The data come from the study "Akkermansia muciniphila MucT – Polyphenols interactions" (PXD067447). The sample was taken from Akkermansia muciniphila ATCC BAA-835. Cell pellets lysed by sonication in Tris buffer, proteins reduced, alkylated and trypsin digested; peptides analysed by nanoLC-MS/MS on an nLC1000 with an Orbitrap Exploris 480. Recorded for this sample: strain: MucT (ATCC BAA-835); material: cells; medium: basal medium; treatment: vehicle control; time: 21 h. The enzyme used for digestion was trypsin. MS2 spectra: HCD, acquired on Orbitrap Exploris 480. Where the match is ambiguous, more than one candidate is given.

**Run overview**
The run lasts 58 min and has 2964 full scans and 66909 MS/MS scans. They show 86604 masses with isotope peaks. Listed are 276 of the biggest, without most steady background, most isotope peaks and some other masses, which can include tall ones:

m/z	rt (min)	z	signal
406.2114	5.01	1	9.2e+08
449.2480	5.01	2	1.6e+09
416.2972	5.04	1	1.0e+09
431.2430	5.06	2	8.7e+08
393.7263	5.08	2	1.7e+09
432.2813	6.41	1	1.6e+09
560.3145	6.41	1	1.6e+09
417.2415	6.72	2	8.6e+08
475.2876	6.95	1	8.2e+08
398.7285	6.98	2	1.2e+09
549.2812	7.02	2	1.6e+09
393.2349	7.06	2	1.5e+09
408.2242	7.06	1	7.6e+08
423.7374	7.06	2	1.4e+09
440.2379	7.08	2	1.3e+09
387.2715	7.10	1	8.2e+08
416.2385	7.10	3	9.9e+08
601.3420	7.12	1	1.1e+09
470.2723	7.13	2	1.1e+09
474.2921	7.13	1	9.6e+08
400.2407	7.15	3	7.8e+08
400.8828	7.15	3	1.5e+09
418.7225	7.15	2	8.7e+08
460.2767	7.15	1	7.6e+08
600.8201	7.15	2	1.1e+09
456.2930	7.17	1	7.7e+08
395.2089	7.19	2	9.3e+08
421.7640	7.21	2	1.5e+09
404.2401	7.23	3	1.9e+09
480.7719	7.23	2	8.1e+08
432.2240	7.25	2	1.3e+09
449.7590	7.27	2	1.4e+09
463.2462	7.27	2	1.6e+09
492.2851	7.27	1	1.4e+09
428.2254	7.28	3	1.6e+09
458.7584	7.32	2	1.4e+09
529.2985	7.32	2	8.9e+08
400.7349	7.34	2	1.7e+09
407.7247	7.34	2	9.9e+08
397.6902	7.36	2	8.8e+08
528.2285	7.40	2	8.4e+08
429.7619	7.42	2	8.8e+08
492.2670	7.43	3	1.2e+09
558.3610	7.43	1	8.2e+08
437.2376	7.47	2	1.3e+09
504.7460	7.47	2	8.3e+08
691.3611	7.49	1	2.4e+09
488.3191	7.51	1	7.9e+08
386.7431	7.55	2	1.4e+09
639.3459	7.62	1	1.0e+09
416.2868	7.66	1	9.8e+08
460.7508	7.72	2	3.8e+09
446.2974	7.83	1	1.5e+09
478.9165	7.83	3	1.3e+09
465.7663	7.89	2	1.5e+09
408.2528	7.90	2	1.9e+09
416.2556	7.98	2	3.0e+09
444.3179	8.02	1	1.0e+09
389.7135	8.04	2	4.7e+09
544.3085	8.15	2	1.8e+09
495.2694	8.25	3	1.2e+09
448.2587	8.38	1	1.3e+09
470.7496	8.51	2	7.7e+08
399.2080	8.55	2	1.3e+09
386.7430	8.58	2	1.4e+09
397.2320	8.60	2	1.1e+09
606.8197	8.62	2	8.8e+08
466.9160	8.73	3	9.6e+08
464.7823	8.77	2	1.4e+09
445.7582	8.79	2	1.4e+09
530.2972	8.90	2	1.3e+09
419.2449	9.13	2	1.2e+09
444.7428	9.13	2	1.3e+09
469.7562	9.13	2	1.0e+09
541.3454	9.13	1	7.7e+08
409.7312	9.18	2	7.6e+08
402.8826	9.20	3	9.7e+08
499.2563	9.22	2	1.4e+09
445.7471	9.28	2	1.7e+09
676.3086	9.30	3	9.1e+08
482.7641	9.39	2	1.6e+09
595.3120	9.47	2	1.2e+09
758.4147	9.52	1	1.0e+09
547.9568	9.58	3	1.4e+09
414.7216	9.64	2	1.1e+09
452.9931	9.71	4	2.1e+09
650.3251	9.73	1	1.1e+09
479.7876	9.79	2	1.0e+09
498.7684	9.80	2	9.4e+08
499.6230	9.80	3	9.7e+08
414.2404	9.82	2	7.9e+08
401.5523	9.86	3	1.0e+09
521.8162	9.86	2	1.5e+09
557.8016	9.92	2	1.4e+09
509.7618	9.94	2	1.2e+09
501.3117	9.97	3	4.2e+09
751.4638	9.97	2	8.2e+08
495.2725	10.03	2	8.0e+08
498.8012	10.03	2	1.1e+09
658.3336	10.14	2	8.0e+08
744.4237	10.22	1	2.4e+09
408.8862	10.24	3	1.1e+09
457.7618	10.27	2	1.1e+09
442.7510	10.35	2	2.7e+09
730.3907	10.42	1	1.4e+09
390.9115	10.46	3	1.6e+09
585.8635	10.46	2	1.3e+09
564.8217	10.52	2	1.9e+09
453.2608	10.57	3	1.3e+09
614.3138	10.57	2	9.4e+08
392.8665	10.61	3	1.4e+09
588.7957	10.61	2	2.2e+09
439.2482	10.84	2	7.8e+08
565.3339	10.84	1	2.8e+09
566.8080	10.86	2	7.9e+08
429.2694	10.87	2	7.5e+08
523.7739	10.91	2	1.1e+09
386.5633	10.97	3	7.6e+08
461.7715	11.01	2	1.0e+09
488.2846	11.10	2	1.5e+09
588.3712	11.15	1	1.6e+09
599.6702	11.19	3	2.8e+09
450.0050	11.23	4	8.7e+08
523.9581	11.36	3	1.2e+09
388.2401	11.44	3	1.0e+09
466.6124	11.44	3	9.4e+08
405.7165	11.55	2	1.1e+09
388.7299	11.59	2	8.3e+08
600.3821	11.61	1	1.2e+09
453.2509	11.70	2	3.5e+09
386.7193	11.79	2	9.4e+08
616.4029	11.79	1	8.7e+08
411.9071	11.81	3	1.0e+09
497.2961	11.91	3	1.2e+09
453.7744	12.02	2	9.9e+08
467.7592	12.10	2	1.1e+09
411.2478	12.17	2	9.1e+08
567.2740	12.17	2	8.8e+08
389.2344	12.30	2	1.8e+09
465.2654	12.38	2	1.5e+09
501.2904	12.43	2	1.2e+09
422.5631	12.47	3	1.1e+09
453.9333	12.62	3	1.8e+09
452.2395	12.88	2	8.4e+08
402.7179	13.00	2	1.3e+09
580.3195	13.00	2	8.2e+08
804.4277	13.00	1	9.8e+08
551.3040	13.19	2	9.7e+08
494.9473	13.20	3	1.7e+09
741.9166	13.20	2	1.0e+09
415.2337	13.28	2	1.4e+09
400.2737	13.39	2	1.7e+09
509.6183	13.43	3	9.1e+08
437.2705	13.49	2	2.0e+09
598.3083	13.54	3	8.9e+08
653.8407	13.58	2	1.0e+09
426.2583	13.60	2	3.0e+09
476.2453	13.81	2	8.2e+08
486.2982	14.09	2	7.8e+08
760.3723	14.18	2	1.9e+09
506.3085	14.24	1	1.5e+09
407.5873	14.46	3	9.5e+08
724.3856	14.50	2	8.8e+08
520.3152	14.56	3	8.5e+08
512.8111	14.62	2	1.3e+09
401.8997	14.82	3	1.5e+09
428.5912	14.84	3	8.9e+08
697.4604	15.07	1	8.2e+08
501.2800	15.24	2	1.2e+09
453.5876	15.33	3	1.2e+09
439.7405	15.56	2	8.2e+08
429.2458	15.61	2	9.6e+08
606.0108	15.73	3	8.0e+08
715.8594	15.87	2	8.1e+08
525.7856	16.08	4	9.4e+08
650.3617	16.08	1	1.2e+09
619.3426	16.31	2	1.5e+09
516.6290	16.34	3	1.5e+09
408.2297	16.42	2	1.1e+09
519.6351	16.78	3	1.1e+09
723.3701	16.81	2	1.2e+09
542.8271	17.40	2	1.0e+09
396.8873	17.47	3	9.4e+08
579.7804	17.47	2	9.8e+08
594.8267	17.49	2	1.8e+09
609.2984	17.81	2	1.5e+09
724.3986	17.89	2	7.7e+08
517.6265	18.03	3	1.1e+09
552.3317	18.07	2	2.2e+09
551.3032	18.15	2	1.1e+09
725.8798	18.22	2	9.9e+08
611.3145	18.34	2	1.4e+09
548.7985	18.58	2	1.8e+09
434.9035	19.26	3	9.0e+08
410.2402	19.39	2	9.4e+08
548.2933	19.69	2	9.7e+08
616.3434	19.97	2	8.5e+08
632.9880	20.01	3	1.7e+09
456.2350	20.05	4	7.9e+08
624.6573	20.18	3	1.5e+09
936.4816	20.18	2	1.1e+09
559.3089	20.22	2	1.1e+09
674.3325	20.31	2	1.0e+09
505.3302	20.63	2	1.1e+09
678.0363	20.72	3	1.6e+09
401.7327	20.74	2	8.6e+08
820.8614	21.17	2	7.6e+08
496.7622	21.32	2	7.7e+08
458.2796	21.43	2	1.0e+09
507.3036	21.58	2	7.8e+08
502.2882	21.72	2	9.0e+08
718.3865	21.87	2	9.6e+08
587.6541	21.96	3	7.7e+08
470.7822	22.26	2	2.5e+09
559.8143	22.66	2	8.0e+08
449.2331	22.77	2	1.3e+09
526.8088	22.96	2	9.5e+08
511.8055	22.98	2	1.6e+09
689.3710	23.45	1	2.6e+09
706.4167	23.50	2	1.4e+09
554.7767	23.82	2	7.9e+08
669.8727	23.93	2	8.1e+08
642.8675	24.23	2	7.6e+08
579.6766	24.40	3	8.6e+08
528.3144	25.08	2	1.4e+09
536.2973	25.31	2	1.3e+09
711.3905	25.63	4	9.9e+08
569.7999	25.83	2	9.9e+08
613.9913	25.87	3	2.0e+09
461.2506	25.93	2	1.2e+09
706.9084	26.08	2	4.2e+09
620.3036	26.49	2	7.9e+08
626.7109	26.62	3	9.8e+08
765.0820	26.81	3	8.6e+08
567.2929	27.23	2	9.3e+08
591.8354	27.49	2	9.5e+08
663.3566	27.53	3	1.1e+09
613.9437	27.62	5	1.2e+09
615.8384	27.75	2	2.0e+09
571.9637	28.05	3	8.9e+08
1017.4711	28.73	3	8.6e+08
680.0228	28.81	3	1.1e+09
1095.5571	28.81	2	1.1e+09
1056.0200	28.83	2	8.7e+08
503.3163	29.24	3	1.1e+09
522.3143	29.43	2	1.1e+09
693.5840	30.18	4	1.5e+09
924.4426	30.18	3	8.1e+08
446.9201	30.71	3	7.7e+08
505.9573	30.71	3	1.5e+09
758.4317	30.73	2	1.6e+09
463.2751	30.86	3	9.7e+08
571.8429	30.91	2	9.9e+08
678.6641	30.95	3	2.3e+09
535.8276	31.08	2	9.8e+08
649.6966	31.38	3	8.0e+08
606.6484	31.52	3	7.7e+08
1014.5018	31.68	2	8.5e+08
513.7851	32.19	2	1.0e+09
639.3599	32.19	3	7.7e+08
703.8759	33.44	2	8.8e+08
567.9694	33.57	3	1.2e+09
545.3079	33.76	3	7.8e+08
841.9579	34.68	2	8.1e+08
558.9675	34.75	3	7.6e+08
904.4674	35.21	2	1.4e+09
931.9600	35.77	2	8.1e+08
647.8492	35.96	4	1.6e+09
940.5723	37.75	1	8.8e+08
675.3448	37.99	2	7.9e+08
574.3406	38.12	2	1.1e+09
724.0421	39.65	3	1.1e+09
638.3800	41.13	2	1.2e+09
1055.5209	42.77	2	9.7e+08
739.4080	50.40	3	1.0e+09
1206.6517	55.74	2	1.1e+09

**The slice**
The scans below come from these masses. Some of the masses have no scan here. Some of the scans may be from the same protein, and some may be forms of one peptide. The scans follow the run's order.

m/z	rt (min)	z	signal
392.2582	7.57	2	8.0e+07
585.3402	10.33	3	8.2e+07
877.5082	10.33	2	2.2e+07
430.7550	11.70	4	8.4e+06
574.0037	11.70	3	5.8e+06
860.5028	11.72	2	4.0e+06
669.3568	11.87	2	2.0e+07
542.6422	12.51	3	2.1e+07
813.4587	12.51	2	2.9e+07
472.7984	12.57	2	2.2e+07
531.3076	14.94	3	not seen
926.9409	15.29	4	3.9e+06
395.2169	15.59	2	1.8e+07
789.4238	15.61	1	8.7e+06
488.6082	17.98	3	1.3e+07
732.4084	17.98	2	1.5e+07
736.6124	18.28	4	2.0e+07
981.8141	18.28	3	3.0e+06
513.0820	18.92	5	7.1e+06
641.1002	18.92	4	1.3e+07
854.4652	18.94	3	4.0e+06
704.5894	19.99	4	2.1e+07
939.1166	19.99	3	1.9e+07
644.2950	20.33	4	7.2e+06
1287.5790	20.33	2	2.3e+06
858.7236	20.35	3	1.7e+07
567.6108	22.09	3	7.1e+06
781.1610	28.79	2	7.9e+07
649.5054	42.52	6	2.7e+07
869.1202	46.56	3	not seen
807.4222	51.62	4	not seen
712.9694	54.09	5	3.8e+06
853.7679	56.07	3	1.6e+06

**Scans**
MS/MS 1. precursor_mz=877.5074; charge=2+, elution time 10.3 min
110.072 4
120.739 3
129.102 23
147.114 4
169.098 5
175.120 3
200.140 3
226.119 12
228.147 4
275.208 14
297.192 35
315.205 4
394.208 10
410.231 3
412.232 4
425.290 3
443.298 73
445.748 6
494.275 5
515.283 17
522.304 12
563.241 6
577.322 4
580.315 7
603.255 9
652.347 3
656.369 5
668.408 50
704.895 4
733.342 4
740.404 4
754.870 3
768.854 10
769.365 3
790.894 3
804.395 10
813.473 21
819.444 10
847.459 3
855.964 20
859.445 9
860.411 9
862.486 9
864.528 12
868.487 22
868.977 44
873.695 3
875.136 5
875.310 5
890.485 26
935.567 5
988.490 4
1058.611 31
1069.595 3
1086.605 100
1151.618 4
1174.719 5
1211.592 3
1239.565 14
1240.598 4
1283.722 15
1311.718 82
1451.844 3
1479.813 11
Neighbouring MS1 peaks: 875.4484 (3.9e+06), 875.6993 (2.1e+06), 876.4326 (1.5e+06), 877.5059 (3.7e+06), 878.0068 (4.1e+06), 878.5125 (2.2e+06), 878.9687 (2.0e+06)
Fragment matches: 129.102 -> y1-H2O; 147.114 -> y1; 169.098 -> int AP; 200.140 -> int AK; 226.119 -> int PQ; 228.147 -> b2; 275.208 -> y2; 297.192 -> int PAK; 394.208 -> int PQPA; 410.231 -> b9^2; 412.232 -> b4; 425.290 -> y4-H2O; 443.298 -> y4; 445.748 -> b10^2; 494.275 -> b11^2; 522.304 -> int PQPAK; 580.315 -> b6; 656.369 -> b14^2; 668.408 -> y6; 704.895 -> b15^2; 740.404 -> b16^2; 819.444 -> b9; 862.486 -> a10; 864.528 -> y8; 868.487 -> prec-H2O^2; 868.977 -> prec-NH3^2; 890.485 -> b10; 935.567 -> y9; 1058.611 -> a12; 1069.595 -> b12-NH3; 1086.605 -> b12; 1283.722 -> a14; 1311.718 -> b14; 1479.813 -> b16
Suggested sequence: RAPSPAPAAAPVPQPAKK (prob. 99%)
From: Uncharacterized protein (Amuc_1485, B2UL34)

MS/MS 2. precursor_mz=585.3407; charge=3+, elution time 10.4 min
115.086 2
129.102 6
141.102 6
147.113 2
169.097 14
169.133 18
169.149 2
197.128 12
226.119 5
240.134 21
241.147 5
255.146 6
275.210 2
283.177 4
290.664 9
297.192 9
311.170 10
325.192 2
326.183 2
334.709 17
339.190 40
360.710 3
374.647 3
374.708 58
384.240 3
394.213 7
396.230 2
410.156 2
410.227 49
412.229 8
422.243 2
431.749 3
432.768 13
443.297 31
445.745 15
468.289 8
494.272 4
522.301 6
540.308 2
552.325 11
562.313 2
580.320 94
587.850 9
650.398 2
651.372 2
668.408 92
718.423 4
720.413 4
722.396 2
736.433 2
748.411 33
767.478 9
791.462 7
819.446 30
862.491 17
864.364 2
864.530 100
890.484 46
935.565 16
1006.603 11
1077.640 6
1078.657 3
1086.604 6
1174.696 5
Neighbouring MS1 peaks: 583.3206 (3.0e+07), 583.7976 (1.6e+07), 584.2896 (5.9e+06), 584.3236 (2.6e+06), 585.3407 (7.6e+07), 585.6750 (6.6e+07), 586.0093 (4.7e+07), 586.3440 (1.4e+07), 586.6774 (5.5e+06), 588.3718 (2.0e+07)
Same neutral mass as scan 1, in a different charge state and at about the same time. The peaks in common include that scan's b11^2, b12, y1, y2, y4, y6, y8 and y9.
Fragment matches: 129.102 -> y1-H2O; 141.102 -> int AP-CO; 147.113 -> y1; 169.097 -> int AP; 169.133 -> int PV-CO; 197.128 -> int PV; 226.119 -> int PQ; 240.134 -> int APA; 255.146 -> b5^2; 275.210 -> y2; 290.664 -> b6^2; 297.192 -> int PAK; 311.170 -> int APAA; 334.709 -> y6^2; 339.190 -> b7^2; 374.708 -> b8^2; 384.240 -> y7^2; 410.227 -> b9^2; 412.229 -> b4; 422.243 -> int PVPQ; 432.768 -> y8^2; 443.297 -> y4; 445.745 -> b10^2; 468.289 -> y9^2; 494.272 -> b11^2; 522.301 -> int PQPAK; 552.325 -> a6; 562.313 -> b6-H2O; 580.320 -> b6; 587.850 -> y12^2; 668.408 -> y6; 720.413 -> a8; 748.411 -> b8; 767.478 -> y7; 819.446 -> b9; 862.491 -> a10; 864.530 -> y8; 890.484 -> b10; 935.565 -> y9; 1006.603 -> y10; 1077.640 -> y11; 1086.604 -> b12; 1174.696 -> y12
Suggested sequence: RAPSPAPAAAPVPQPAKK (prob. 99%)
From: Uncharacterized protein (Amuc_1485, B2UL34)

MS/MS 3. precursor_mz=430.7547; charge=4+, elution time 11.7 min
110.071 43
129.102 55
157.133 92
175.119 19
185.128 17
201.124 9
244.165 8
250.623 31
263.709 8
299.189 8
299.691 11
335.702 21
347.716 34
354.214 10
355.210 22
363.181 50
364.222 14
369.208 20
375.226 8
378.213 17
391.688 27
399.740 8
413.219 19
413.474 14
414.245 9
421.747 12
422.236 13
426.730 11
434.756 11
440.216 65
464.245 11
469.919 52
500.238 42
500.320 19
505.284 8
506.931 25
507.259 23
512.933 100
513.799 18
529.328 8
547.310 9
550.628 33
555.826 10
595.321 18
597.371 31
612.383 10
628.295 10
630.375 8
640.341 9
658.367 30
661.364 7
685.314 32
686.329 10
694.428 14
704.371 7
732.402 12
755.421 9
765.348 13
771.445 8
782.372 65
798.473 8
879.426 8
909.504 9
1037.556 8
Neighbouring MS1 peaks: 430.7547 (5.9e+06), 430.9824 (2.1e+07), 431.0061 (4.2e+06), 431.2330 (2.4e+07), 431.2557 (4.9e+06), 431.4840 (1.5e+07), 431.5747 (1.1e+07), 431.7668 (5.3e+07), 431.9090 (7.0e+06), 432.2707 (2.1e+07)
Fragment matches: 129.102 -> b2^2; 244.165 -> y2; 299.189 -> y6^2; 347.716 -> y7^2; 399.740 -> b7^2; 500.320 -> y5; 505.284 -> b9-NH3^2; 513.799 -> b9^2; 597.371 -> y6; 694.428 -> y7; 732.402 -> y14^2; 798.473 -> b7; 1037.556 -> y10
Suggested sequence: KKVVVEDLDPPAGKPK (prob. 90%)
From: Uncharacterized protein (Amuc_1485, B2UL34)
Looks chimeric with: ALEKRPFPPGQHGMR (4+, m/z 430.98): 175.119 -> y1; 185.128 -> b2; 363.181 -> y3; 500.238 -> y4; 628.295 -> y5; 782.372 -> y7; 879.426 -> y8

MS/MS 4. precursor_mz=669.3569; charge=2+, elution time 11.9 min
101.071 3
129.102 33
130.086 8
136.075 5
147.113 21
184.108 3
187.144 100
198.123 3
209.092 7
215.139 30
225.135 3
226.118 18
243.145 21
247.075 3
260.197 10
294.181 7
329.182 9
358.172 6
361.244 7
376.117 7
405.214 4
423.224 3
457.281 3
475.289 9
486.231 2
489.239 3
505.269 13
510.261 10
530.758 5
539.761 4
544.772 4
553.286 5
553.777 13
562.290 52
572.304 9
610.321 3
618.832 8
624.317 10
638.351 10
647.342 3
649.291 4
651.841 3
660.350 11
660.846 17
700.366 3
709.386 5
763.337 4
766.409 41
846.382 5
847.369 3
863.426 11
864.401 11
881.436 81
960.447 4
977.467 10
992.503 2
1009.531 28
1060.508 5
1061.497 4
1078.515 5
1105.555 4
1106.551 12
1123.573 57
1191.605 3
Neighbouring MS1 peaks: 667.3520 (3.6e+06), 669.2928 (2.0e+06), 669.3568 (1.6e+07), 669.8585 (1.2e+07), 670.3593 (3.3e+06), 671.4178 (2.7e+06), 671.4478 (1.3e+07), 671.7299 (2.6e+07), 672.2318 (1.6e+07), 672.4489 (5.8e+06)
Fragment matches: no assignments
Suggested sequence: unidentified

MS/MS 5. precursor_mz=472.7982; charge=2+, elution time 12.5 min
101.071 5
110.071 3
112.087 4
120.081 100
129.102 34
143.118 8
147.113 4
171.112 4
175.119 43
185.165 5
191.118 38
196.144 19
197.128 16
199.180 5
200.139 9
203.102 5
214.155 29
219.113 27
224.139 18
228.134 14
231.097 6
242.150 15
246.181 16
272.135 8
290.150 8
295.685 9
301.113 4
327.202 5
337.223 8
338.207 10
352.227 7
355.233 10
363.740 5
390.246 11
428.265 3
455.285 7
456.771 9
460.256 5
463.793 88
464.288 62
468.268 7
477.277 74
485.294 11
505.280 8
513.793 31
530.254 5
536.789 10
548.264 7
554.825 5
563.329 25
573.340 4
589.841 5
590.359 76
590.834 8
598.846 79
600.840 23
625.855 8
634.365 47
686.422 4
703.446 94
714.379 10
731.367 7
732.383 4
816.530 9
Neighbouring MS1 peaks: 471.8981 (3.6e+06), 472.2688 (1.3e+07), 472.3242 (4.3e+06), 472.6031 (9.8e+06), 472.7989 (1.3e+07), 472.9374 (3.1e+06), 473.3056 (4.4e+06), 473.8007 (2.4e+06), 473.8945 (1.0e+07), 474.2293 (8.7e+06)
Fragment matches: 101.071 -> a1; 112.087 -> imm R-NH3; 175.119 -> y1; 214.155 -> a2; 224.139 -> b2-H2O; 242.150 -> b2; 295.685 -> y5^2; 337.223 -> b3-H2O; 338.207 -> b3-NH3; 352.227 -> y6^2; 355.233 -> b3; 390.246 -> y3; 463.793 -> prec-H2O^2; 464.288 -> prec-NH3^2; 477.277 -> y4; 573.340 -> y5-NH3; 590.359 -> y5; 686.422 -> y6-NH3; 703.446 -> y6; 816.530 -> y7
Suggested sequence: QLLLSSKR (prob. 99%)
From: Uncharacterized protein (Amuc_0758, B2UQ59)

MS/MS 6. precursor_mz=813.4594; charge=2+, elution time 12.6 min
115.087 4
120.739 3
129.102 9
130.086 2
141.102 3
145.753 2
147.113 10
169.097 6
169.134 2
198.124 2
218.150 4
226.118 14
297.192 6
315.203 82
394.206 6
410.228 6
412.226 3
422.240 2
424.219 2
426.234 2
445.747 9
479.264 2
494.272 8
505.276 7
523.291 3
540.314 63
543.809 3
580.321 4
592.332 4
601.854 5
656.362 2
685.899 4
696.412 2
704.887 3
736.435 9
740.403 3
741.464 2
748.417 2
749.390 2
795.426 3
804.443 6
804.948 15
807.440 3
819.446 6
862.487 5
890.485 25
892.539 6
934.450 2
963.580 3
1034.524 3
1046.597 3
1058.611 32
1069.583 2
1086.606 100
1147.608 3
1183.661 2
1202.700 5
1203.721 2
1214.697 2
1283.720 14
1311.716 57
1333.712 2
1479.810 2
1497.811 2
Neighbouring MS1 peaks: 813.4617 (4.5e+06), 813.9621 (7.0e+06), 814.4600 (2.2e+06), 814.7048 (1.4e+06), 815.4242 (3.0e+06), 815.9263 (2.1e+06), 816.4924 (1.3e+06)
Relative to scan 1, this peptide measures about 128.10 Da lighter. The peaks in common include scan 1's b11^2, b12, b14, b14^2, b15^2, b16, b16^2 and y1. Moved by the same mass: that scan's y4 to 315.203 (y3 here), y6 to 540.314 (y5 here), y8 to 736.435 (y7 here).
Fragment matches: 129.102 -> y1-H2O; 130.086 -> y1-NH3; 141.102 -> int AP-CO; 147.113 -> y1; 169.097 -> int AP; 198.124 -> int PQ-CO; 218.150 -> y2; 226.118 -> int PQ; 297.192 -> y3-H2O; 315.203 -> y3; 394.206 -> int PQPA; 410.228 -> b9^2; 412.226 -> b4; 422.240 -> int PVPQ; 426.234 -> y4-NH3; 445.747 -> b10^2; 479.264 -> int PAPAAA; 494.272 -> b11^2; 523.291 -> y5-NH3; 540.314 -> y5; 543.809 -> b12^2; 580.321 -> b6; 592.332 -> b13^2; 656.362 -> b14^2; 704.887 -> b15^2; 736.435 -> y7; 740.403 -> b16^2; 748.417 -> b8; 804.948 -> prec-NH3^2; 819.446 -> b9; 862.487 -> a10; 890.485 -> b10; 1046.597 -> y11; 1058.611 -> a12; 1069.583 -> b12-NH3; 1086.606 -> b12; 1183.661 -> b13; 1214.697 -> y13; 1283.720 -> y14-H2O; 1311.716 -> b14; 1479.810 -> b16
Suggested sequence: RAPSPAPAAAPVPQPAK (prob. 99%)
From: Uncharacterized protein (Amuc_1485, B2UL34)

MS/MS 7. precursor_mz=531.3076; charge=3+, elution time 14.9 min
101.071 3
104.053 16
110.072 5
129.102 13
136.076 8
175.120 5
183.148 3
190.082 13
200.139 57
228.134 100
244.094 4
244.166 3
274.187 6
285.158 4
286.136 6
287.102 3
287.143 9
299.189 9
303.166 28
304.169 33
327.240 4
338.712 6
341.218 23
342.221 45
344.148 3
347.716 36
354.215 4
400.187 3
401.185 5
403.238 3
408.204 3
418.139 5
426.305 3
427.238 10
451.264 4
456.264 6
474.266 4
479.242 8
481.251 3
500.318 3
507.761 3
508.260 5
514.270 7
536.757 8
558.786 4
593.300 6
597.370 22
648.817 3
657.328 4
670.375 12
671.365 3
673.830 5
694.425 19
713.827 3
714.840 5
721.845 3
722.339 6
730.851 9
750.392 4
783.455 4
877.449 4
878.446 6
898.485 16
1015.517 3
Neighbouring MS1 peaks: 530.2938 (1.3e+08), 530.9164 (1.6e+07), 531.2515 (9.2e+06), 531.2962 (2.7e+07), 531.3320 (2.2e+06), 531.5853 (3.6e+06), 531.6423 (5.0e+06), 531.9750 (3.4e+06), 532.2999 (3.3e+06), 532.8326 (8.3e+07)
Against scan 3, this peptide measures about 128.09 Da lighter. The peaks in common include that scan's y2, y5, y6, y6^2, y7 and y7^2. Shifted by that mass: that scan's b7 to 670.375 (b6 here).
Fragment matches: 129.102 -> y1-H2O; 244.166 -> y2; 299.189 -> y6^2; 327.240 -> b3; 347.716 -> y7^2; 426.305 -> b4; 500.318 -> y5; 597.370 -> y6; 670.375 -> b6; 694.425 -> y7; 783.455 -> b7; 898.485 -> b8
Suggested sequence: KVVVEDLDPPAGKPK (prob. 99%)
From: Uncharacterized protein (Amuc_1485, B2UL34)

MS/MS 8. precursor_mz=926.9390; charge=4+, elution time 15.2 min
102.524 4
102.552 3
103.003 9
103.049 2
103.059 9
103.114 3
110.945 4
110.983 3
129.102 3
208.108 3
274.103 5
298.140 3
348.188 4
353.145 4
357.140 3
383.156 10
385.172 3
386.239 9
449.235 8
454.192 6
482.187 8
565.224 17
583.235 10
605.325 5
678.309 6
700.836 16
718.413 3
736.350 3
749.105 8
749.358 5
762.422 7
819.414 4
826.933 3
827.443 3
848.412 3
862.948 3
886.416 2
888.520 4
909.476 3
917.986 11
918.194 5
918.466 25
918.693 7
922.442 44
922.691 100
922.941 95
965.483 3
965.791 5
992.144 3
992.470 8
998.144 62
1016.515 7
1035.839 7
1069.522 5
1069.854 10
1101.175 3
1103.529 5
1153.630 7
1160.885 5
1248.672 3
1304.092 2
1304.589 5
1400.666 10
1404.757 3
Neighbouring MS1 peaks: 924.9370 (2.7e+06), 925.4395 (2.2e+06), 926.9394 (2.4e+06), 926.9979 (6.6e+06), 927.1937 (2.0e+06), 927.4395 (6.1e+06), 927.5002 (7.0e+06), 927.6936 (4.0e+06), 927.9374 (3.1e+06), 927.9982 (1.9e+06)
Fragment matches: 129.102 -> y1-H2O; 208.108 -> b2-H2O; 274.103 -> int SGE; 298.140 -> int PAE; 353.145 -> b4-NH3; 386.239 -> y4; 482.187 -> b5-NH3; 583.235 -> b6-NH3; 922.442 -> prec-H2O^4; 922.691 -> prec-NH3^4; 922.941 -> prec-NH3^4 M+1; 965.791 -> y27^3; 998.144 -> y28^3; 1035.839 -> y29^3; 1069.522 -> y30^3; 1069.854 -> y30^3 M+1
Suggested sequence: QPSGETLPPAEDETRFAPKENGGEHKDENSAPAAK (prob. 60%)
From: Uncharacterized protein (Amuc_1485, B2UL34), if the peptide is right
Looks chimeric with: SLEAGNKHQGLLGVTGSGK (2+, m/z 926.99): 348.188 -> y4; 449.235 -> y5; 605.325 -> y7; 718.413 -> y8; 888.520 -> y10; 965.483 -> b9; 1153.630 -> y12; 1248.672 -> b12; 1404.757 -> b14

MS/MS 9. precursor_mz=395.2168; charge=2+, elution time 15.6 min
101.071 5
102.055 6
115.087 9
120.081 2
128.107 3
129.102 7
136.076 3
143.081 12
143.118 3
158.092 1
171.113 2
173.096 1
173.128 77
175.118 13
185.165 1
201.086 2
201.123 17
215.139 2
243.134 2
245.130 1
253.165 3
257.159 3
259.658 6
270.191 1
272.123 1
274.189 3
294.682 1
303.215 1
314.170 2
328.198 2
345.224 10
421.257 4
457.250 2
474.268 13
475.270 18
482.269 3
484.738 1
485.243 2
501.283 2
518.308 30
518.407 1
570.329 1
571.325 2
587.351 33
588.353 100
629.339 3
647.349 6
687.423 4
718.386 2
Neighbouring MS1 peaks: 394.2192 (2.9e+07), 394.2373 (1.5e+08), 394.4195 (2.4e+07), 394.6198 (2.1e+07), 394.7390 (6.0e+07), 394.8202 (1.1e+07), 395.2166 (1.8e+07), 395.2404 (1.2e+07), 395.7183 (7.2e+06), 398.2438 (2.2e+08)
Fragment matches: 102.055 -> imm E; 115.087 -> a2; 120.081 -> imm F; 143.081 -> b2; 158.092 -> y1-NH3; 175.118 -> y1; 257.159 -> y2-NH3; 259.658 -> y4^2; 272.123 -> b3; 274.189 -> y2; 421.257 -> y3; 501.283 -> y4-NH3; 518.308 -> y4; 629.339 -> y5-H2O; 647.349 -> y5; 718.386 -> y6
Suggested sequence: AAEPFVR (prob. 99%)
From: Dihydropteroate synthase (Amuc_1386, B2UKT7)

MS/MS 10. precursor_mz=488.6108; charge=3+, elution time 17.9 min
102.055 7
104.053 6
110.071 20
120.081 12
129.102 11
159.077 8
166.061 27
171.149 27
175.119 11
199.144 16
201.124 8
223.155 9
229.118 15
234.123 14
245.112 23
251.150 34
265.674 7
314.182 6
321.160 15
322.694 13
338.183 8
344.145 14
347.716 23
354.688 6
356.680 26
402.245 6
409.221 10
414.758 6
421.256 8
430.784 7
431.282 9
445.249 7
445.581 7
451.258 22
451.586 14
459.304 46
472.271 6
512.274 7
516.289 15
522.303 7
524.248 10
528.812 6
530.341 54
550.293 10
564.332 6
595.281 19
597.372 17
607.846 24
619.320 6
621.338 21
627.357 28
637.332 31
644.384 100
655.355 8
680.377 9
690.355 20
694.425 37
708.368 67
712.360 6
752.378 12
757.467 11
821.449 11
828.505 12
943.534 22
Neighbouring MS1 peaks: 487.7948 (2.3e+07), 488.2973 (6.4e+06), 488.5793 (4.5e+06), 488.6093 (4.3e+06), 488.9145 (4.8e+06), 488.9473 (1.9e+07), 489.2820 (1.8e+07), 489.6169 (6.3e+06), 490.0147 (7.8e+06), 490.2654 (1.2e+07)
Relative to scan 7, the neutral mass is about 128.09 Da lighter. Shared peaks include that scan's y6, y7 and y7^2. Shifted by that mass: scan 7's b3 to 199.144 (b2 here).
Fragment matches: 102.055 -> imm E; 129.102 -> y1-H2O; 171.149 -> a2; 199.144 -> b2; 347.716 -> y7^2; 597.372 -> y6; 694.425 -> y7; 752.378 -> b7-H2O
Suggested sequence: VVVEDLDPPAGKPK (prob. 90%)
From: Uncharacterized protein (Amuc_1485, B2UL34)

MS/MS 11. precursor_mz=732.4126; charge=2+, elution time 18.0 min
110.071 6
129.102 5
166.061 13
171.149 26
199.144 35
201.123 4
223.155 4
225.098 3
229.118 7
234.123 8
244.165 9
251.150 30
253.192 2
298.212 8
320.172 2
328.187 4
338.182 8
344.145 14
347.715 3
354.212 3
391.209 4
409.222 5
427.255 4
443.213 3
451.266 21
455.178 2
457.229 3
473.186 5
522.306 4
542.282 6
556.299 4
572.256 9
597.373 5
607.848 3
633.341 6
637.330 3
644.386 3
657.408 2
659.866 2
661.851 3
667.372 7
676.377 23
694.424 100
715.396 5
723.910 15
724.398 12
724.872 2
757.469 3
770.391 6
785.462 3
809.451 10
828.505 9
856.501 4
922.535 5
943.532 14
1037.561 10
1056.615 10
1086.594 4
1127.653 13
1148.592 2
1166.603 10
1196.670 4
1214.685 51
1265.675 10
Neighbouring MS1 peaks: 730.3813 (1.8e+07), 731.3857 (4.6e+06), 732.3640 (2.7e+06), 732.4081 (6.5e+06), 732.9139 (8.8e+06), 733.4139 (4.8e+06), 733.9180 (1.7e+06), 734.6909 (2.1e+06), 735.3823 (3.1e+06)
The same neutral mass as scan 10, in a different charge state and at about the same time. The peaks in common include scan 10's b2, y6, y7 and y7^2.
Fragment matches: 129.102 -> y1-H2O; 171.149 -> a2; 199.144 -> b2; 201.123 -> int VE-CO; 229.118 -> int VE; 244.165 -> y2; 298.212 -> b3; 328.187 -> int VVE; 344.145 -> int VED; 347.715 -> y7^2; 354.212 -> int PAGK; 427.255 -> b4; 443.213 -> int VVED; 451.266 -> int PPAGK; 457.229 -> int VEDL; 473.186 -> int EDLD; 542.282 -> b5; 597.373 -> y6; 633.341 -> y12^2; 694.424 -> y7; 770.391 -> b7; 809.451 -> y8; 922.535 -> y9; 1037.561 -> y10; 1148.592 -> y11-H2O; 1166.603 -> y11; 1265.675 -> y12
Suggested sequence: VVVEDLDPPAGKPK (prob. 99%)
From: Uncharacterized protein (Amuc_1485, B2UL34)

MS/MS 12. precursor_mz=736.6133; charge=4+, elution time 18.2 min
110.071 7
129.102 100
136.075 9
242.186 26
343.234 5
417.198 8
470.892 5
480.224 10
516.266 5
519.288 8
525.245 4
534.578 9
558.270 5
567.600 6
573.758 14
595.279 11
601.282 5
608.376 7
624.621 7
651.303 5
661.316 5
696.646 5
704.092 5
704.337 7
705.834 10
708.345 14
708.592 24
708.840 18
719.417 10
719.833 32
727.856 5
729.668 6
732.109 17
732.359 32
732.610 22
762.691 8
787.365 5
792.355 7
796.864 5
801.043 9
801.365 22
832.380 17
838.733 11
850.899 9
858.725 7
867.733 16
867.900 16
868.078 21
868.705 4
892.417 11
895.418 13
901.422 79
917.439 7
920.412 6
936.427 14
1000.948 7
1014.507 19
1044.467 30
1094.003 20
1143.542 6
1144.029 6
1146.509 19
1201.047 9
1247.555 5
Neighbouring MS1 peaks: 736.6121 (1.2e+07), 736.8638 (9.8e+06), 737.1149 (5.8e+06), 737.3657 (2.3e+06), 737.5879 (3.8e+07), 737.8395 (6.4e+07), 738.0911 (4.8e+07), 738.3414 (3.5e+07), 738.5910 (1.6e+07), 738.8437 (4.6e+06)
Fragment matches: 110.071 -> imm H; 129.102 -> y1-H2O; 242.186 -> b2; 343.234 -> b3; 417.198 -> int TSLD; 519.288 -> y4; 624.621 -> y16^3; 696.646 -> y18^3; 708.345 -> y25^4; 708.592 -> y25^4 M+1; 708.840 -> y25^4 M+2; 729.668 -> y19^3; 732.109 -> prec-H2O^4; 732.359 -> prec-NH3^4; 732.610 -> prec-NH3^4 M+1; 762.691 -> y20^3; 796.864 -> y13^2; 832.380 -> y14^2; 838.733 -> y22^3; 867.733 -> y23^3; 867.900 -> y15^2; 901.422 -> y24^3; 936.427 -> y16^2; 1000.948 -> y17^2; 1044.467 -> y18^2; 1094.003 -> y19^2; 1143.542 -> y20^2; 1201.047 -> y21^2
Suggested sequence: LKTSLDVVSEHAAEEESARQEDSERK (prob. 99%)
From: Uncharacterized protein (Amuc_1485, B2UL34)
Looks chimeric with: GVNRHESHPETGHYVTPEQMEEEVR (4+, m/z 737.59): 661.316 -> y5; 792.355 -> y6; 917.439 -> b8; 920.412 -> y7; 1146.509 -> y9; 1247.555 -> y10

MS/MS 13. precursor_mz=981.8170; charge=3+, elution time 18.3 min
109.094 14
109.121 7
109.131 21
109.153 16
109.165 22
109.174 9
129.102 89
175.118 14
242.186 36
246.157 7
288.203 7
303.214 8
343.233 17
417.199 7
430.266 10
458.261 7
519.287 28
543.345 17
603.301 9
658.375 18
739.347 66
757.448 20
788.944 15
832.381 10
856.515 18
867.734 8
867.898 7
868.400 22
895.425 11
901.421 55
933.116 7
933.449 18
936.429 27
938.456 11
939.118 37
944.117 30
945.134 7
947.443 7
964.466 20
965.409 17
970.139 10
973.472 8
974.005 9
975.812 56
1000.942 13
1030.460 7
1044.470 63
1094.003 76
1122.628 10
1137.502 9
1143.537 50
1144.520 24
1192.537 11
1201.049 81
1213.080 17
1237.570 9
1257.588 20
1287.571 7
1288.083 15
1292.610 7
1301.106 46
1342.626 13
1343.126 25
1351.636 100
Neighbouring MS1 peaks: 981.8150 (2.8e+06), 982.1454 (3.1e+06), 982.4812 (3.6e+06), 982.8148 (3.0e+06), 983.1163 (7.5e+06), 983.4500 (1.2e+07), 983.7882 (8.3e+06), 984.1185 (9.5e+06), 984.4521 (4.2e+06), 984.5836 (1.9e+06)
Same neutral mass as scan 12, at another charge and at about the same time. The peaks in common include that scan's y15^2, y16^2, y17^2, y18^2, y19^2, y20^2, y21^2 and y24^3.
Fragment matches: 129.102 -> y1-H2O; 242.186 -> b2; 303.214 -> y2; 343.233 -> b3; 417.199 -> int TSLD; 430.266 -> b4; 519.287 -> y4; 543.345 -> b5; 603.301 -> y10^2; 658.375 -> b6; 757.448 -> b7; 832.381 -> y14^2; 856.515 -> b8; 867.898 -> y15^2; 901.421 -> y24^3; 936.429 -> y16^2; 944.117 -> y25^3; 975.812 -> prec-H2O^3; 1000.942 -> y17^2; 1044.470 -> y18^2; 1094.003 -> y19^2; 1143.537 -> y20^2; 1192.537 -> y21-NH3^2; 1201.049 -> y21^2; 1213.080 -> b22^2; 1257.588 -> y22^2; 1292.610 -> y23-NH3^2; 1301.106 -> y23^2; 1342.626 -> y24-H2O^2; 1343.126 -> y24-NH3^2; 1351.636 -> y24^2
Suggested sequence: LKTSLDVVSEHAAEEESARQEDSERK (prob. 99%)
From: Uncharacterized protein (Amuc_1485, B2UL34)

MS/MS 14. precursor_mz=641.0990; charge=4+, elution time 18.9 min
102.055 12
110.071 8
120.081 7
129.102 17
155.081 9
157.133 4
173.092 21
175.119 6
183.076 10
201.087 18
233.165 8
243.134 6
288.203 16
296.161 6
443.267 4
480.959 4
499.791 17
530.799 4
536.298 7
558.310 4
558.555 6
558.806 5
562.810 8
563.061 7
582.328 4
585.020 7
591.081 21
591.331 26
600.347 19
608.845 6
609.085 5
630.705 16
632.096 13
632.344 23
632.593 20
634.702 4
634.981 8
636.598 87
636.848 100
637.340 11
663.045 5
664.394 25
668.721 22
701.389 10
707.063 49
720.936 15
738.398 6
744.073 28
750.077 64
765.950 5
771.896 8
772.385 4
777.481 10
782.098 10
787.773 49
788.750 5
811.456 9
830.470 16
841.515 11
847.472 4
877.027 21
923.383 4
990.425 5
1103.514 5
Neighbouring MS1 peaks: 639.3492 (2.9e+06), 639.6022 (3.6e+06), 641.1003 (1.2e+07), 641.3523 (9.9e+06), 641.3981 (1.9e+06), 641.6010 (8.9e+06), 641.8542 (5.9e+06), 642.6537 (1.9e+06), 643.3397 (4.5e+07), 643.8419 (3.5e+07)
Fragment matches: 102.055 -> a1; 110.071 -> imm H; 173.092 -> a2; 175.119 -> y1; 183.076 -> b2-H2O; 201.087 -> b2; 243.134 -> int LE; 288.203 -> y2; 296.161 -> b3-H2O; 443.267 -> y10^3; 480.959 -> y11^3; 536.298 -> y8^2; 562.810 -> y18^4; 563.061 -> y18^4 M+1; 585.020 -> y14^3; 591.081 -> y19^4; 591.331 -> y19^4 M+1; 600.347 -> y9^2; 630.705 -> y15^3; 636.598 -> prec-H2O^4; 636.848 -> prec-NH3^4; 664.394 -> y10^2; 668.721 -> y16^3; 707.063 -> y17^3; 720.936 -> y11^2; 750.077 -> y18^3; 777.481 -> y12^2; 787.773 -> y19^3; 811.456 -> y20^3; 841.515 -> y13^2; 877.027 -> y14^2; 990.425 -> b9-H2O; 1103.514 -> b10-H2O
Suggested sequence: EALEDNHAQLLKKQEQLREIR (prob. 99%)
From: Uncharacterized protein (Amuc_1485, B2UL34)

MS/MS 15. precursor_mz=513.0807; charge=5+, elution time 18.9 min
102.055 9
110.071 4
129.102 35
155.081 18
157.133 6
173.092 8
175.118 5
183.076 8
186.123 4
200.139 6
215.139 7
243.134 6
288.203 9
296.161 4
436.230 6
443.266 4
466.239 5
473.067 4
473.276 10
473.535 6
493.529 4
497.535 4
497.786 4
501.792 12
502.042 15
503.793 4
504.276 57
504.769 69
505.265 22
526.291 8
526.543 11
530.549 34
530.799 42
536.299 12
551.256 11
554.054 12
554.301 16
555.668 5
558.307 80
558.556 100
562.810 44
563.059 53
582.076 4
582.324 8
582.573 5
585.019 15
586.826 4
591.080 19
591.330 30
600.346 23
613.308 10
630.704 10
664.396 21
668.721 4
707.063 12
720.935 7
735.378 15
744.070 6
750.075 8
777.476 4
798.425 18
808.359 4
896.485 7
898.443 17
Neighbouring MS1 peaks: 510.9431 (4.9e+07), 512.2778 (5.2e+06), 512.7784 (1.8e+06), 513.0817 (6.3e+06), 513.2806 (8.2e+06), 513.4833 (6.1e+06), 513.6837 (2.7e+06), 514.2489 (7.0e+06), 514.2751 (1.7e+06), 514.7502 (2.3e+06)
Same neutral mass as scan 14, in a different charge state and at about the same time. Shared peaks include scan 14's y10^3, y11^2, y12^2, y14^3, y15^3, y16^3, y17^3 and y18^3.
Fragment matches: 102.055 -> a1; 110.071 -> imm H; 173.092 -> a2; 175.118 -> y1; 183.076 -> b2-H2O; 288.203 -> y2; 296.161 -> b3-H2O; 443.266 -> y10^3; 473.067 -> y19^5; 536.299 -> y8^2; 585.019 -> y14^3; 600.346 -> y9^2; 630.704 -> y15^3; 664.396 -> y10^2; 668.721 -> y16^3; 707.063 -> y17^3; 720.935 -> y11^2; 750.075 -> y18^3; 777.476 -> y12^2
Suggested sequence: EALEDNHAQLLKKQEQLREIR (prob. 99%)
From: Uncharacterized protein (Amuc_1485, B2UL34)

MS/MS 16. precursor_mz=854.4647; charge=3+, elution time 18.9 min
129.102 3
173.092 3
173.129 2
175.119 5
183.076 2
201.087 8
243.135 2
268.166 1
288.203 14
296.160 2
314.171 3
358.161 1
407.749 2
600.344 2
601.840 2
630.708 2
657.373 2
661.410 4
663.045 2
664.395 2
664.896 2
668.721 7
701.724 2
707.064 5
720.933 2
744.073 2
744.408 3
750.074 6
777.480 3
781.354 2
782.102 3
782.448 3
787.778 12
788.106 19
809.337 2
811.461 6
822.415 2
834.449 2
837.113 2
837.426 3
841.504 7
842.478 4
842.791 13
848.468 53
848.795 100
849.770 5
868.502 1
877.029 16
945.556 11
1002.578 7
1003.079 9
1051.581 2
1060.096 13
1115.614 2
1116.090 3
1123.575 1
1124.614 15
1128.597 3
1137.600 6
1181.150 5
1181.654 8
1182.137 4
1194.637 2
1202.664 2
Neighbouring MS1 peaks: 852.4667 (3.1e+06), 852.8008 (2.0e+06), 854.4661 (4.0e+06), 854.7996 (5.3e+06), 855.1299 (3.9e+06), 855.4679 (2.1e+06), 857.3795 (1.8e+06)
Same neutral mass as scan 15, in a different charge state and at about the same time. Shared peaks include that scan's y1, y2, y9^2, y10^2, y11^2, y12^2 and y18^3.
Fragment matches: 173.092 -> a2; 175.119 -> y1; 183.076 -> b2-H2O; 201.087 -> b2; 243.135 -> int LE; 288.203 -> y2; 296.160 -> b3-H2O; 314.171 -> b3; 358.161 -> int LED; 407.749 -> y6^2; 600.344 -> y9^2; 664.395 -> y10^2; 664.896 -> y10^2 M+1; 720.933 -> y11^2; 750.074 -> y18^3; 777.480 -> y12^2; 809.337 -> b7; 841.504 -> y13^2; 848.468 -> prec-H2O^3; 848.795 -> prec-NH3^3; 868.502 -> y14-NH3^2; 877.029 -> y14^2; 945.556 -> y15^2; 1002.578 -> y16^2; 1003.079 -> y16^2 M+1; 1051.581 -> y17-NH3^2; 1060.096 -> y17^2; 1115.614 -> y18-H2O^2; 1116.090 -> y18-NH3^2; 1124.614 -> y18^2; 1128.597 -> b19-H2O^2; 1137.600 -> b19^2; 1181.150 -> y19^2; 1181.654 -> y19^2 M+1
Suggested sequence: EALEDNHAQLLKKQEQLREIR (prob. 99%)
From: Uncharacterized protein (Amuc_1485, B2UL34)

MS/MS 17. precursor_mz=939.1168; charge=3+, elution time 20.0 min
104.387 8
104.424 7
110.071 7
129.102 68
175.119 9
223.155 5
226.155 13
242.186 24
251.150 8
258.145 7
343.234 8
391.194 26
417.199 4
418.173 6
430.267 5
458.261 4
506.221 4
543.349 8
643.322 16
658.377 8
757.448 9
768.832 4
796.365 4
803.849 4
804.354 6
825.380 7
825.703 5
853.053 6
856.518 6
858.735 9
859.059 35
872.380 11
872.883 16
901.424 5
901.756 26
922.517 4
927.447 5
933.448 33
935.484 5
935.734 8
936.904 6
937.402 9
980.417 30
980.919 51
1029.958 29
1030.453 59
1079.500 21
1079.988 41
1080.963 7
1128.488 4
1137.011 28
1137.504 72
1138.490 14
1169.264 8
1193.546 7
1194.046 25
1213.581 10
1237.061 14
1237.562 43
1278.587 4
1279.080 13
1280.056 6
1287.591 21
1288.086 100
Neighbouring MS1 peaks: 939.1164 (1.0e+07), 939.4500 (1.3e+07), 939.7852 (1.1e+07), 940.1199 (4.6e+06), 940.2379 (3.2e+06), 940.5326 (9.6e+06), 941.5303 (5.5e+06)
Against scan 12, the neutral mass is about 128.10 Da lighter. Recurring here: that scan's b2 and b3. Moved by the same mass, divided by the ion's charge: that scan's y4 to 391.194 (y3 here), y15^2 to 803.849 (y14^2 here), y16^2 to 872.380 (y15^2 here), y17^2 to 936.904 (y16^2 here), y18^2 to 980.417 (y17^2 here).
Fragment matches: 110.071 -> imm H; 175.119 -> y1; 242.186 -> b2; 343.234 -> b3; 391.194 -> y3; 417.199 -> int TSLD; 430.267 -> b4; 506.221 -> y4; 543.349 -> b5; 658.377 -> b6; 757.448 -> b7; 803.849 -> y14^2; 804.354 -> y14^2 M+1; 856.518 -> b8; 872.380 -> y15^2; 872.883 -> y15^2 M+1; 901.424 -> y7-H2O; 933.448 -> prec-NH3^3; 936.904 -> y16^2; 937.402 -> y16^2 M+1; 980.417 -> y17^2; 980.919 -> y17^2 M+1; 1029.958 -> y18^2; 1030.453 -> y18^2 M+1; 1079.500 -> y19^2; 1128.488 -> y20-NH3^2; 1137.011 -> y20^2; 1137.504 -> y20^2 M+1; 1193.546 -> y21^2; 1237.061 -> y22^2; 1278.587 -> y23-H2O^2; 1279.080 -> y23-NH3^2; 1287.591 -> y23^2
Suggested sequence: LKTSLDVVSEHAAEEESARQEDSER (prob. 99%)
From: Uncharacterized protein (Amuc_1485, B2UL34)

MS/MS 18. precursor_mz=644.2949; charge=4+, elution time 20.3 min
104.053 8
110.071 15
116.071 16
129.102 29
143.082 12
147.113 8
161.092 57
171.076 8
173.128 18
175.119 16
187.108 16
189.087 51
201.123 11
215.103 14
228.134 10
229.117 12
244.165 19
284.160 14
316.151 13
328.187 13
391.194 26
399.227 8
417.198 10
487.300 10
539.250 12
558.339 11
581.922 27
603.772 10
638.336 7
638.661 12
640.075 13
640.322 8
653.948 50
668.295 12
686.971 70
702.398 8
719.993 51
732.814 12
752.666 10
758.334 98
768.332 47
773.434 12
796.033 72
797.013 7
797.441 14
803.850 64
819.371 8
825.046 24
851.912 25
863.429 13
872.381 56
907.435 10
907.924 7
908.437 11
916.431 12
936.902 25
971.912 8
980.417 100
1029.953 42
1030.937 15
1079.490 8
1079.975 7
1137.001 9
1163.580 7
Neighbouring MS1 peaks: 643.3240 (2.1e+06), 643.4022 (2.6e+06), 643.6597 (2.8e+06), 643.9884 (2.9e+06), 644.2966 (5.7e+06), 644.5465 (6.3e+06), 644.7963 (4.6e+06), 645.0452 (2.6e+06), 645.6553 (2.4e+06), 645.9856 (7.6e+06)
Against scan 17, the neutral mass is about 241.18 Da lighter. Recurring here: that scan's y3, y14^2, y15^2, y16^2, y17^2, y18^2, y19^2 and y20^2. Moved by the same mass: scan 17's b4 to 189.087 (b2 here), b6 to 417.198 (b4 here).
Fragment matches: 110.071 -> imm H; 143.082 -> int AA; 161.092 -> a2; 171.076 -> b2-H2O; 173.128 -> int SL-CO; 175.119 -> y1; 187.108 -> int VS; 189.087 -> b2; 201.123 -> int SL; 215.103 -> int DV; 229.117 -> int LD; 284.160 -> b3-H2O; 316.151 -> int SLD; 328.187 -> int LDV; 391.194 -> y3; 417.198 -> b4; 539.250 -> y9^2; 581.922 -> y15^3; 603.772 -> y10^2; 653.948 -> y17^3; 668.295 -> y11^2; 686.971 -> y18^3; 719.993 -> y19^3; 732.814 -> y12^2; 758.334 -> y20^3; 768.332 -> y13^2; 796.033 -> y21^3; 803.850 -> y14^2; 819.371 -> b16-H2O^2; 825.046 -> y22^3; 872.381 -> y15^2; 936.902 -> y16^2; 971.912 -> y17-NH3^2; 980.417 -> y17^2; 1029.953 -> y18^2; 1079.490 -> y19^2; 1137.001 -> y20^2
Suggested sequence: TSLDVVSEHAAEEESARQEDSER (prob. 99%)
From: Uncharacterized protein (Amuc_1485, B2UL34)

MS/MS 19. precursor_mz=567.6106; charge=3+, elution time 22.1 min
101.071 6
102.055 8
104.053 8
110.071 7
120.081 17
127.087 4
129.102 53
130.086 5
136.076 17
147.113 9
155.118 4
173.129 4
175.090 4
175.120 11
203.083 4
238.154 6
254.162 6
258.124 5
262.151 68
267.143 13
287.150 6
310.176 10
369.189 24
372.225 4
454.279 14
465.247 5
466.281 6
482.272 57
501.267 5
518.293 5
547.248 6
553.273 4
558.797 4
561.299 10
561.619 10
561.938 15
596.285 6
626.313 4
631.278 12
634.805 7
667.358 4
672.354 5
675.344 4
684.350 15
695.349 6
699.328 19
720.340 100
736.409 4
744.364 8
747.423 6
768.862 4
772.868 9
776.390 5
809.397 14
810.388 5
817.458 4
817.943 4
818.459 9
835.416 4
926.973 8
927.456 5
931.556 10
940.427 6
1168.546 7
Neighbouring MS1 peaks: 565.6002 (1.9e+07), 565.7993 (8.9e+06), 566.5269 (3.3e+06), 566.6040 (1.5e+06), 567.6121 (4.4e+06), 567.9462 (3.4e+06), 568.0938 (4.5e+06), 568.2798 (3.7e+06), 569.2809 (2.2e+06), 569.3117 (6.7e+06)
Fragment matches: 102.055 -> imm E; 104.053 -> imm M; 120.081 -> imm F; 136.076 -> imm Y; 175.120 -> y1; 262.151 -> y2; 267.143 -> y4^2; 287.150 -> b2-NH3; 553.273 -> y9^2; 561.938 -> prec-NH3^3; 596.285 -> b4; 631.278 -> y5-NH3; 634.805 -> y10^2; 667.358 -> a5; 695.349 -> b5; 699.328 -> y11^2; 720.340 -> b11^2; 744.364 -> y6-NH3; 768.862 -> y12-NH3^2; 809.397 -> b6; 940.427 -> b7; 1168.546 -> b9
Suggested sequence: FREYVNMLDRDSR (prob. 99%)
From: Uncharacterized protein (Amuc_0758, B2UQ59)

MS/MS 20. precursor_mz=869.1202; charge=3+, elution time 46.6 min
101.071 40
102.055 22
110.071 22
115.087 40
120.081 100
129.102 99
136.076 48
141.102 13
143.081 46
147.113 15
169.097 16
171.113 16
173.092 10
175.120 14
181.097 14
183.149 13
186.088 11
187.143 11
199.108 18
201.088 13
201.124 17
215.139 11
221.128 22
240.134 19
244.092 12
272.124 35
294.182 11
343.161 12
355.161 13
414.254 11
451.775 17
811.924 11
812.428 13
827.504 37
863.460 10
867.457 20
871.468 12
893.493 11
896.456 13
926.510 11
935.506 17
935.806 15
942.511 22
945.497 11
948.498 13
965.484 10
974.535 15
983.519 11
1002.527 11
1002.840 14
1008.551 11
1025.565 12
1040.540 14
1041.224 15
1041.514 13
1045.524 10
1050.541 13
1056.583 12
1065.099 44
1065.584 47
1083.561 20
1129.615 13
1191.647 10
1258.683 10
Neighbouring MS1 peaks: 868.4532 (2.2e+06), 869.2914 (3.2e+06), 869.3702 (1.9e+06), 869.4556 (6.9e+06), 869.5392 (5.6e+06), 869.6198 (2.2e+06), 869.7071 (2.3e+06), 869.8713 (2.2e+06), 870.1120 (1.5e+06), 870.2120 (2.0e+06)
Fragment matches: 101.071 -> imm Q; 102.055 -> imm E; 136.076 -> imm Y; 175.120 -> y1; 187.143 -> a2; 215.139 -> b2; 863.460 -> prec-NH3^3; 942.511 -> y17^2
Suggested sequence: TIASYWPLLAQVASREQAQSMVR (prob. 35%)
From: Mannosylglycerate hydrolase MGH1-like glycoside hydrolase domain-containing protein (CXT95_02475, A0AAX0WKU5), if the peptide is right

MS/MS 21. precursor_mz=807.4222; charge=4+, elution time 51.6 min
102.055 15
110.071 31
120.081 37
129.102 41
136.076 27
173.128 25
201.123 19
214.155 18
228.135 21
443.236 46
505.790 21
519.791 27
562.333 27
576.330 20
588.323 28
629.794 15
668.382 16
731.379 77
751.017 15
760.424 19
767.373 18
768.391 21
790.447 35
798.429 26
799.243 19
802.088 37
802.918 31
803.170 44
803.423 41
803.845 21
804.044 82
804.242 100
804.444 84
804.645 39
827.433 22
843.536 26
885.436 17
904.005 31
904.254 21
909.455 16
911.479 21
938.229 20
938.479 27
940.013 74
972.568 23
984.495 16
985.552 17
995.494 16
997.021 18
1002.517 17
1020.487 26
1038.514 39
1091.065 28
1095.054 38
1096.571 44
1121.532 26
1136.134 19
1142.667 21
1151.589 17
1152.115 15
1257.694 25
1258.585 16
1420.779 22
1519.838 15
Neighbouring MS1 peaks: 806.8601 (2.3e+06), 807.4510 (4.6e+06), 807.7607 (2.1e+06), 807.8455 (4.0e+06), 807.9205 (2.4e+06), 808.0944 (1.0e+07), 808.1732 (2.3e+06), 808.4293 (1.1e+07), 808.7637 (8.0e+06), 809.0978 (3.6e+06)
Fragment matches: 102.055 -> imm E; 110.071 -> imm H; 120.081 -> imm F; 129.102 -> y1-H2O; 443.236 -> b4; 519.791 -> b9^2; 576.330 -> b10^2; 629.794 -> y11^2; 668.382 -> b6; 790.447 -> b14^2; 802.918 -> prec-H2O^4; 803.170 -> prec-NH3^4; 803.423 -> prec-NH3^4 M+1; 827.433 -> b22^3; 1020.487 -> y9; 1038.514 -> y18^2; 1095.054 -> y19^2; 1121.532 -> y10; 1151.589 -> y20^2; 1258.585 -> y11
Suggested sequence: NRTAPKEQLLSLLDIFEHTASDLEETQK (prob. 90%)
From: Uncharacterized protein (Amuc_1485, B2UL34)

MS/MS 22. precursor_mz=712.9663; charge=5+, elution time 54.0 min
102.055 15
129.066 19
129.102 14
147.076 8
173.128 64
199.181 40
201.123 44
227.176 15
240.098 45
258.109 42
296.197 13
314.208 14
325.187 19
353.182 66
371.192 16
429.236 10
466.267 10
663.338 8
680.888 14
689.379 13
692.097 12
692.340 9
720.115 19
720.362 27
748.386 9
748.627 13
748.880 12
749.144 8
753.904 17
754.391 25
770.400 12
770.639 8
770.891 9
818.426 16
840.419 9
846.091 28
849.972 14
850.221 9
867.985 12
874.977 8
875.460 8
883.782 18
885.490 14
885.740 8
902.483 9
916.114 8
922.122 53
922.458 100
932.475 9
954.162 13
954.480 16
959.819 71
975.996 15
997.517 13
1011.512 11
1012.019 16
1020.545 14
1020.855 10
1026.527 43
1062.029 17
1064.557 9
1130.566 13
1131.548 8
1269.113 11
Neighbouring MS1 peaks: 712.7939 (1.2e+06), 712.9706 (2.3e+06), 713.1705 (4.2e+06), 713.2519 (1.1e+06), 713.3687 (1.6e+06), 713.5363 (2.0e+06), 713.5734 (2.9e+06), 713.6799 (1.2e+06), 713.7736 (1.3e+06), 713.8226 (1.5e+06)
Fragment matches: 102.055 -> a1; 173.128 -> int LS-CO; 199.181 -> int LL-CO; 201.123 -> int LS; 227.176 -> int LL; 240.098 -> b2-H2O; 258.109 -> b2; 296.197 -> int LLS-H2O; 314.208 -> int LLS; 353.182 -> b3-H2O; 371.192 -> b3; 429.236 -> int SLLD; 466.267 -> b4-H2O; 689.379 -> y11^2; 753.904 -> y12^2; 770.400 -> b13^2; 818.426 -> y13^2; 846.091 -> y21^3; 874.977 -> y14^2; 883.782 -> y22^3; 922.122 -> y23^3; 922.458 -> y23^3 M+1; 932.475 -> y15^2; 954.480 -> b17-H2O^2; 959.819 -> y24^3; 975.996 -> y16^2; 997.517 -> y25^3; 1011.512 -> y17^2; 1012.019 -> y17^2 M+1; 1020.545 -> y8; 1026.527 -> y26^3; 1062.029 -> y18^2; 1130.566 -> y19^2
Suggested sequence: EQLLSLLDIFEHTASDLEETQKSIEKEKMR (prob. 99%)
From: Uncharacterized protein (Amuc_1485, B2UL34)

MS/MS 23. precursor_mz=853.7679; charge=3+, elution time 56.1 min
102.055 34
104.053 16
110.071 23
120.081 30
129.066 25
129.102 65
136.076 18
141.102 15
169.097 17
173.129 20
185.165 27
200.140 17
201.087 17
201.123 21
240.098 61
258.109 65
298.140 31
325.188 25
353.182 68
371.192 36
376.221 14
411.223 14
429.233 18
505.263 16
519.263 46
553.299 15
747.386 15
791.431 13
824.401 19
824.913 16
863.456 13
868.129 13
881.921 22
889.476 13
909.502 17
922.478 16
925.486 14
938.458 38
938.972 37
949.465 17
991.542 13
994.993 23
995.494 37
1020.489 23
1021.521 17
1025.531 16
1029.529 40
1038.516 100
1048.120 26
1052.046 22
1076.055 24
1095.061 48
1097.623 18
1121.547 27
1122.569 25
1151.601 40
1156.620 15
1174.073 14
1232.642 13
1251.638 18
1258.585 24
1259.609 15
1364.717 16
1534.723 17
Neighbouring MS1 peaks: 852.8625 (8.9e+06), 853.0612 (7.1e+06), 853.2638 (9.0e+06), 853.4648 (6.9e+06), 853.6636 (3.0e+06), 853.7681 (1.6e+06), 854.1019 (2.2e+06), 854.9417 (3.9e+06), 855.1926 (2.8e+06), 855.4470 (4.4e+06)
Compared with scan 21, this peptide measures about 667.38 Da lighter. Shared peaks include scan 21's y9, y10, y11, y18^2, y19^2 and y20^2.
Fragment matches: 102.055 -> a1; 110.071 -> imm H; 120.081 -> imm F; 129.102 -> y1-H2O; 173.129 -> int LS-CO; 201.123 -> int LS; 240.098 -> b2-H2O; 258.109 -> b2; 353.182 -> b3-H2O; 371.192 -> b3; 376.221 -> y3; 505.263 -> y4; 553.299 -> b5-H2O; 747.386 -> y6; 824.401 -> y14^2; 881.921 -> y15^2; 938.458 -> y16^2; 949.465 -> y8; 994.993 -> y17^2; 995.494 -> y17^2 M+1; 1020.489 -> y9; 1029.529 -> y18-H2O^2; 1038.516 -> y18^2; 1095.061 -> y19^2; 1121.547 -> y10; 1151.601 -> y20^2; 1258.585 -> y11; 1534.723 -> y13
Suggested sequence: EQLLSLLDIFEHTASDLEETQK (prob. 99%)
From: Uncharacterized protein (Amuc_1485, B2UL34)

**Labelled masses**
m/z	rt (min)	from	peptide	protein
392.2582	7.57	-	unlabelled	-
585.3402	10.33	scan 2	RAPSPAPAAAPVPQPAKK	Uncharacterized protein (B2UL34)
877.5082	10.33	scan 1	RAPSPAPAAAPVPQPAKK	Uncharacterized protein (B2UL34)
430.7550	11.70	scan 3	KKVVVEDLDPPAGKPK	Uncharacterized protein (B2UL34)
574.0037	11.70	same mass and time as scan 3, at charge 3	KKVVVEDLDPPAGKPK	Uncharacterized protein (B2UL34)
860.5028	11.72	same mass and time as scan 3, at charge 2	KKVVVEDLDPPAGKPK	Uncharacterized protein (B2UL34)
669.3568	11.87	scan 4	unlabelled	-
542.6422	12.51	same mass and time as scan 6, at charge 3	RAPSPAPAAAPVPQPAK	Uncharacterized protein (B2UL34)
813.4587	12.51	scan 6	RAPSPAPAAAPVPQPAK	Uncharacterized protein (B2UL34)
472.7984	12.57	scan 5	QLLLSSKR	Uncharacterized protein (B2UQ59)
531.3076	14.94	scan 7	KVVVEDLDPPAGKPK	Uncharacterized protein (B2UL34)
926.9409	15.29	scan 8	QPSGETLPPAEDETRFAPKENGGEHKDENSAPAAK (uncertain)	Uncharacterized protein (B2UL34), if the peptide is right
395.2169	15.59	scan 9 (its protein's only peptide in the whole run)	AAEPFVR	Dihydropteroate synthase (B2UKT7) (rests on one peptide)
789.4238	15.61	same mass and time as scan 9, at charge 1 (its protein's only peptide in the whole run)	AAEPFVR	Dihydropteroate synthase (B2UKT7) (rests on one peptide)
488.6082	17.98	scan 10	VVVEDLDPPAGKPK	Uncharacterized protein (B2UL34)
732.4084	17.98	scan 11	VVVEDLDPPAGKPK	Uncharacterized protein (B2UL34)
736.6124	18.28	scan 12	LKTSLDVVSEHAAEEESARQEDSERK	Uncharacterized protein (B2UL34)
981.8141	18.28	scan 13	LKTSLDVVSEHAAEEESARQEDSERK	Uncharacterized protein (B2UL34)
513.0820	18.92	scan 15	EALEDNHAQLLKKQEQLREIR	Uncharacterized protein (B2UL34)
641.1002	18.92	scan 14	EALEDNHAQLLKKQEQLREIR	Uncharacterized protein (B2UL34)
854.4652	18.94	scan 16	EALEDNHAQLLKKQEQLREIR	Uncharacterized protein (B2UL34)
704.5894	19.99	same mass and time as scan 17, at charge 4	LKTSLDVVSEHAAEEESARQEDSER	Uncharacterized protein (B2UL34)
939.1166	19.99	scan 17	LKTSLDVVSEHAAEEESARQEDSER	Uncharacterized protein (B2UL34)
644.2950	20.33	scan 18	TSLDVVSEHAAEEESARQEDSER	Uncharacterized protein (B2UL34)
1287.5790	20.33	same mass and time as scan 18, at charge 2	TSLDVVSEHAAEEESARQEDSER	Uncharacterized protein (B2UL34)
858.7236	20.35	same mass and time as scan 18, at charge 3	TSLDVVSEHAAEEESARQEDSER	Uncharacterized protein (B2UL34)
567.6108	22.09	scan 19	FREYVNMLDRDSR	Uncharacterized protein (B2UQ59)
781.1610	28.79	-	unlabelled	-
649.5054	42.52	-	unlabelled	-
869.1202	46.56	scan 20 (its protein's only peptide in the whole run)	TIASYWPLLAQVASREQAQSMVR (only a guess)	Mannosylglycerate hydrolase MGH1-like glycoside hydrolase domain-containing protein (A0AAX0WKU5), if the peptide is right (rests on one peptide)
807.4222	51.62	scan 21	NRTAPKEQLLSLLDIFEHTASDLEETQK	Uncharacterized protein (B2UL34)
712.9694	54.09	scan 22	EQLLSLLDIFEHTASDLEETQKSIEKEKMR	Uncharacterized protein (B2UL34)
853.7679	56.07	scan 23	EQLLSLLDIFEHTASDLEETQK	Uncharacterized protein (B2UL34)

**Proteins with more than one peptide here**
- Scans 1, 2, 3, 6, 7, 10, 11, 12, 13, 14, 15, 16, 17, 18, 21, 22 and 23: 12 peptides of Uncharacterized protein (Amuc_1485, B2UL34). These scans cover residues 46-71, 113-169 and 271-303 of its 334 residues. Scan 8 may belong here too.
- Scans 5 and 19: 2 peptides of Uncharacterized protein (Amuc_0758, B2UQ59). These scans cover residues 99-111 and 255-262 of its 268 residues.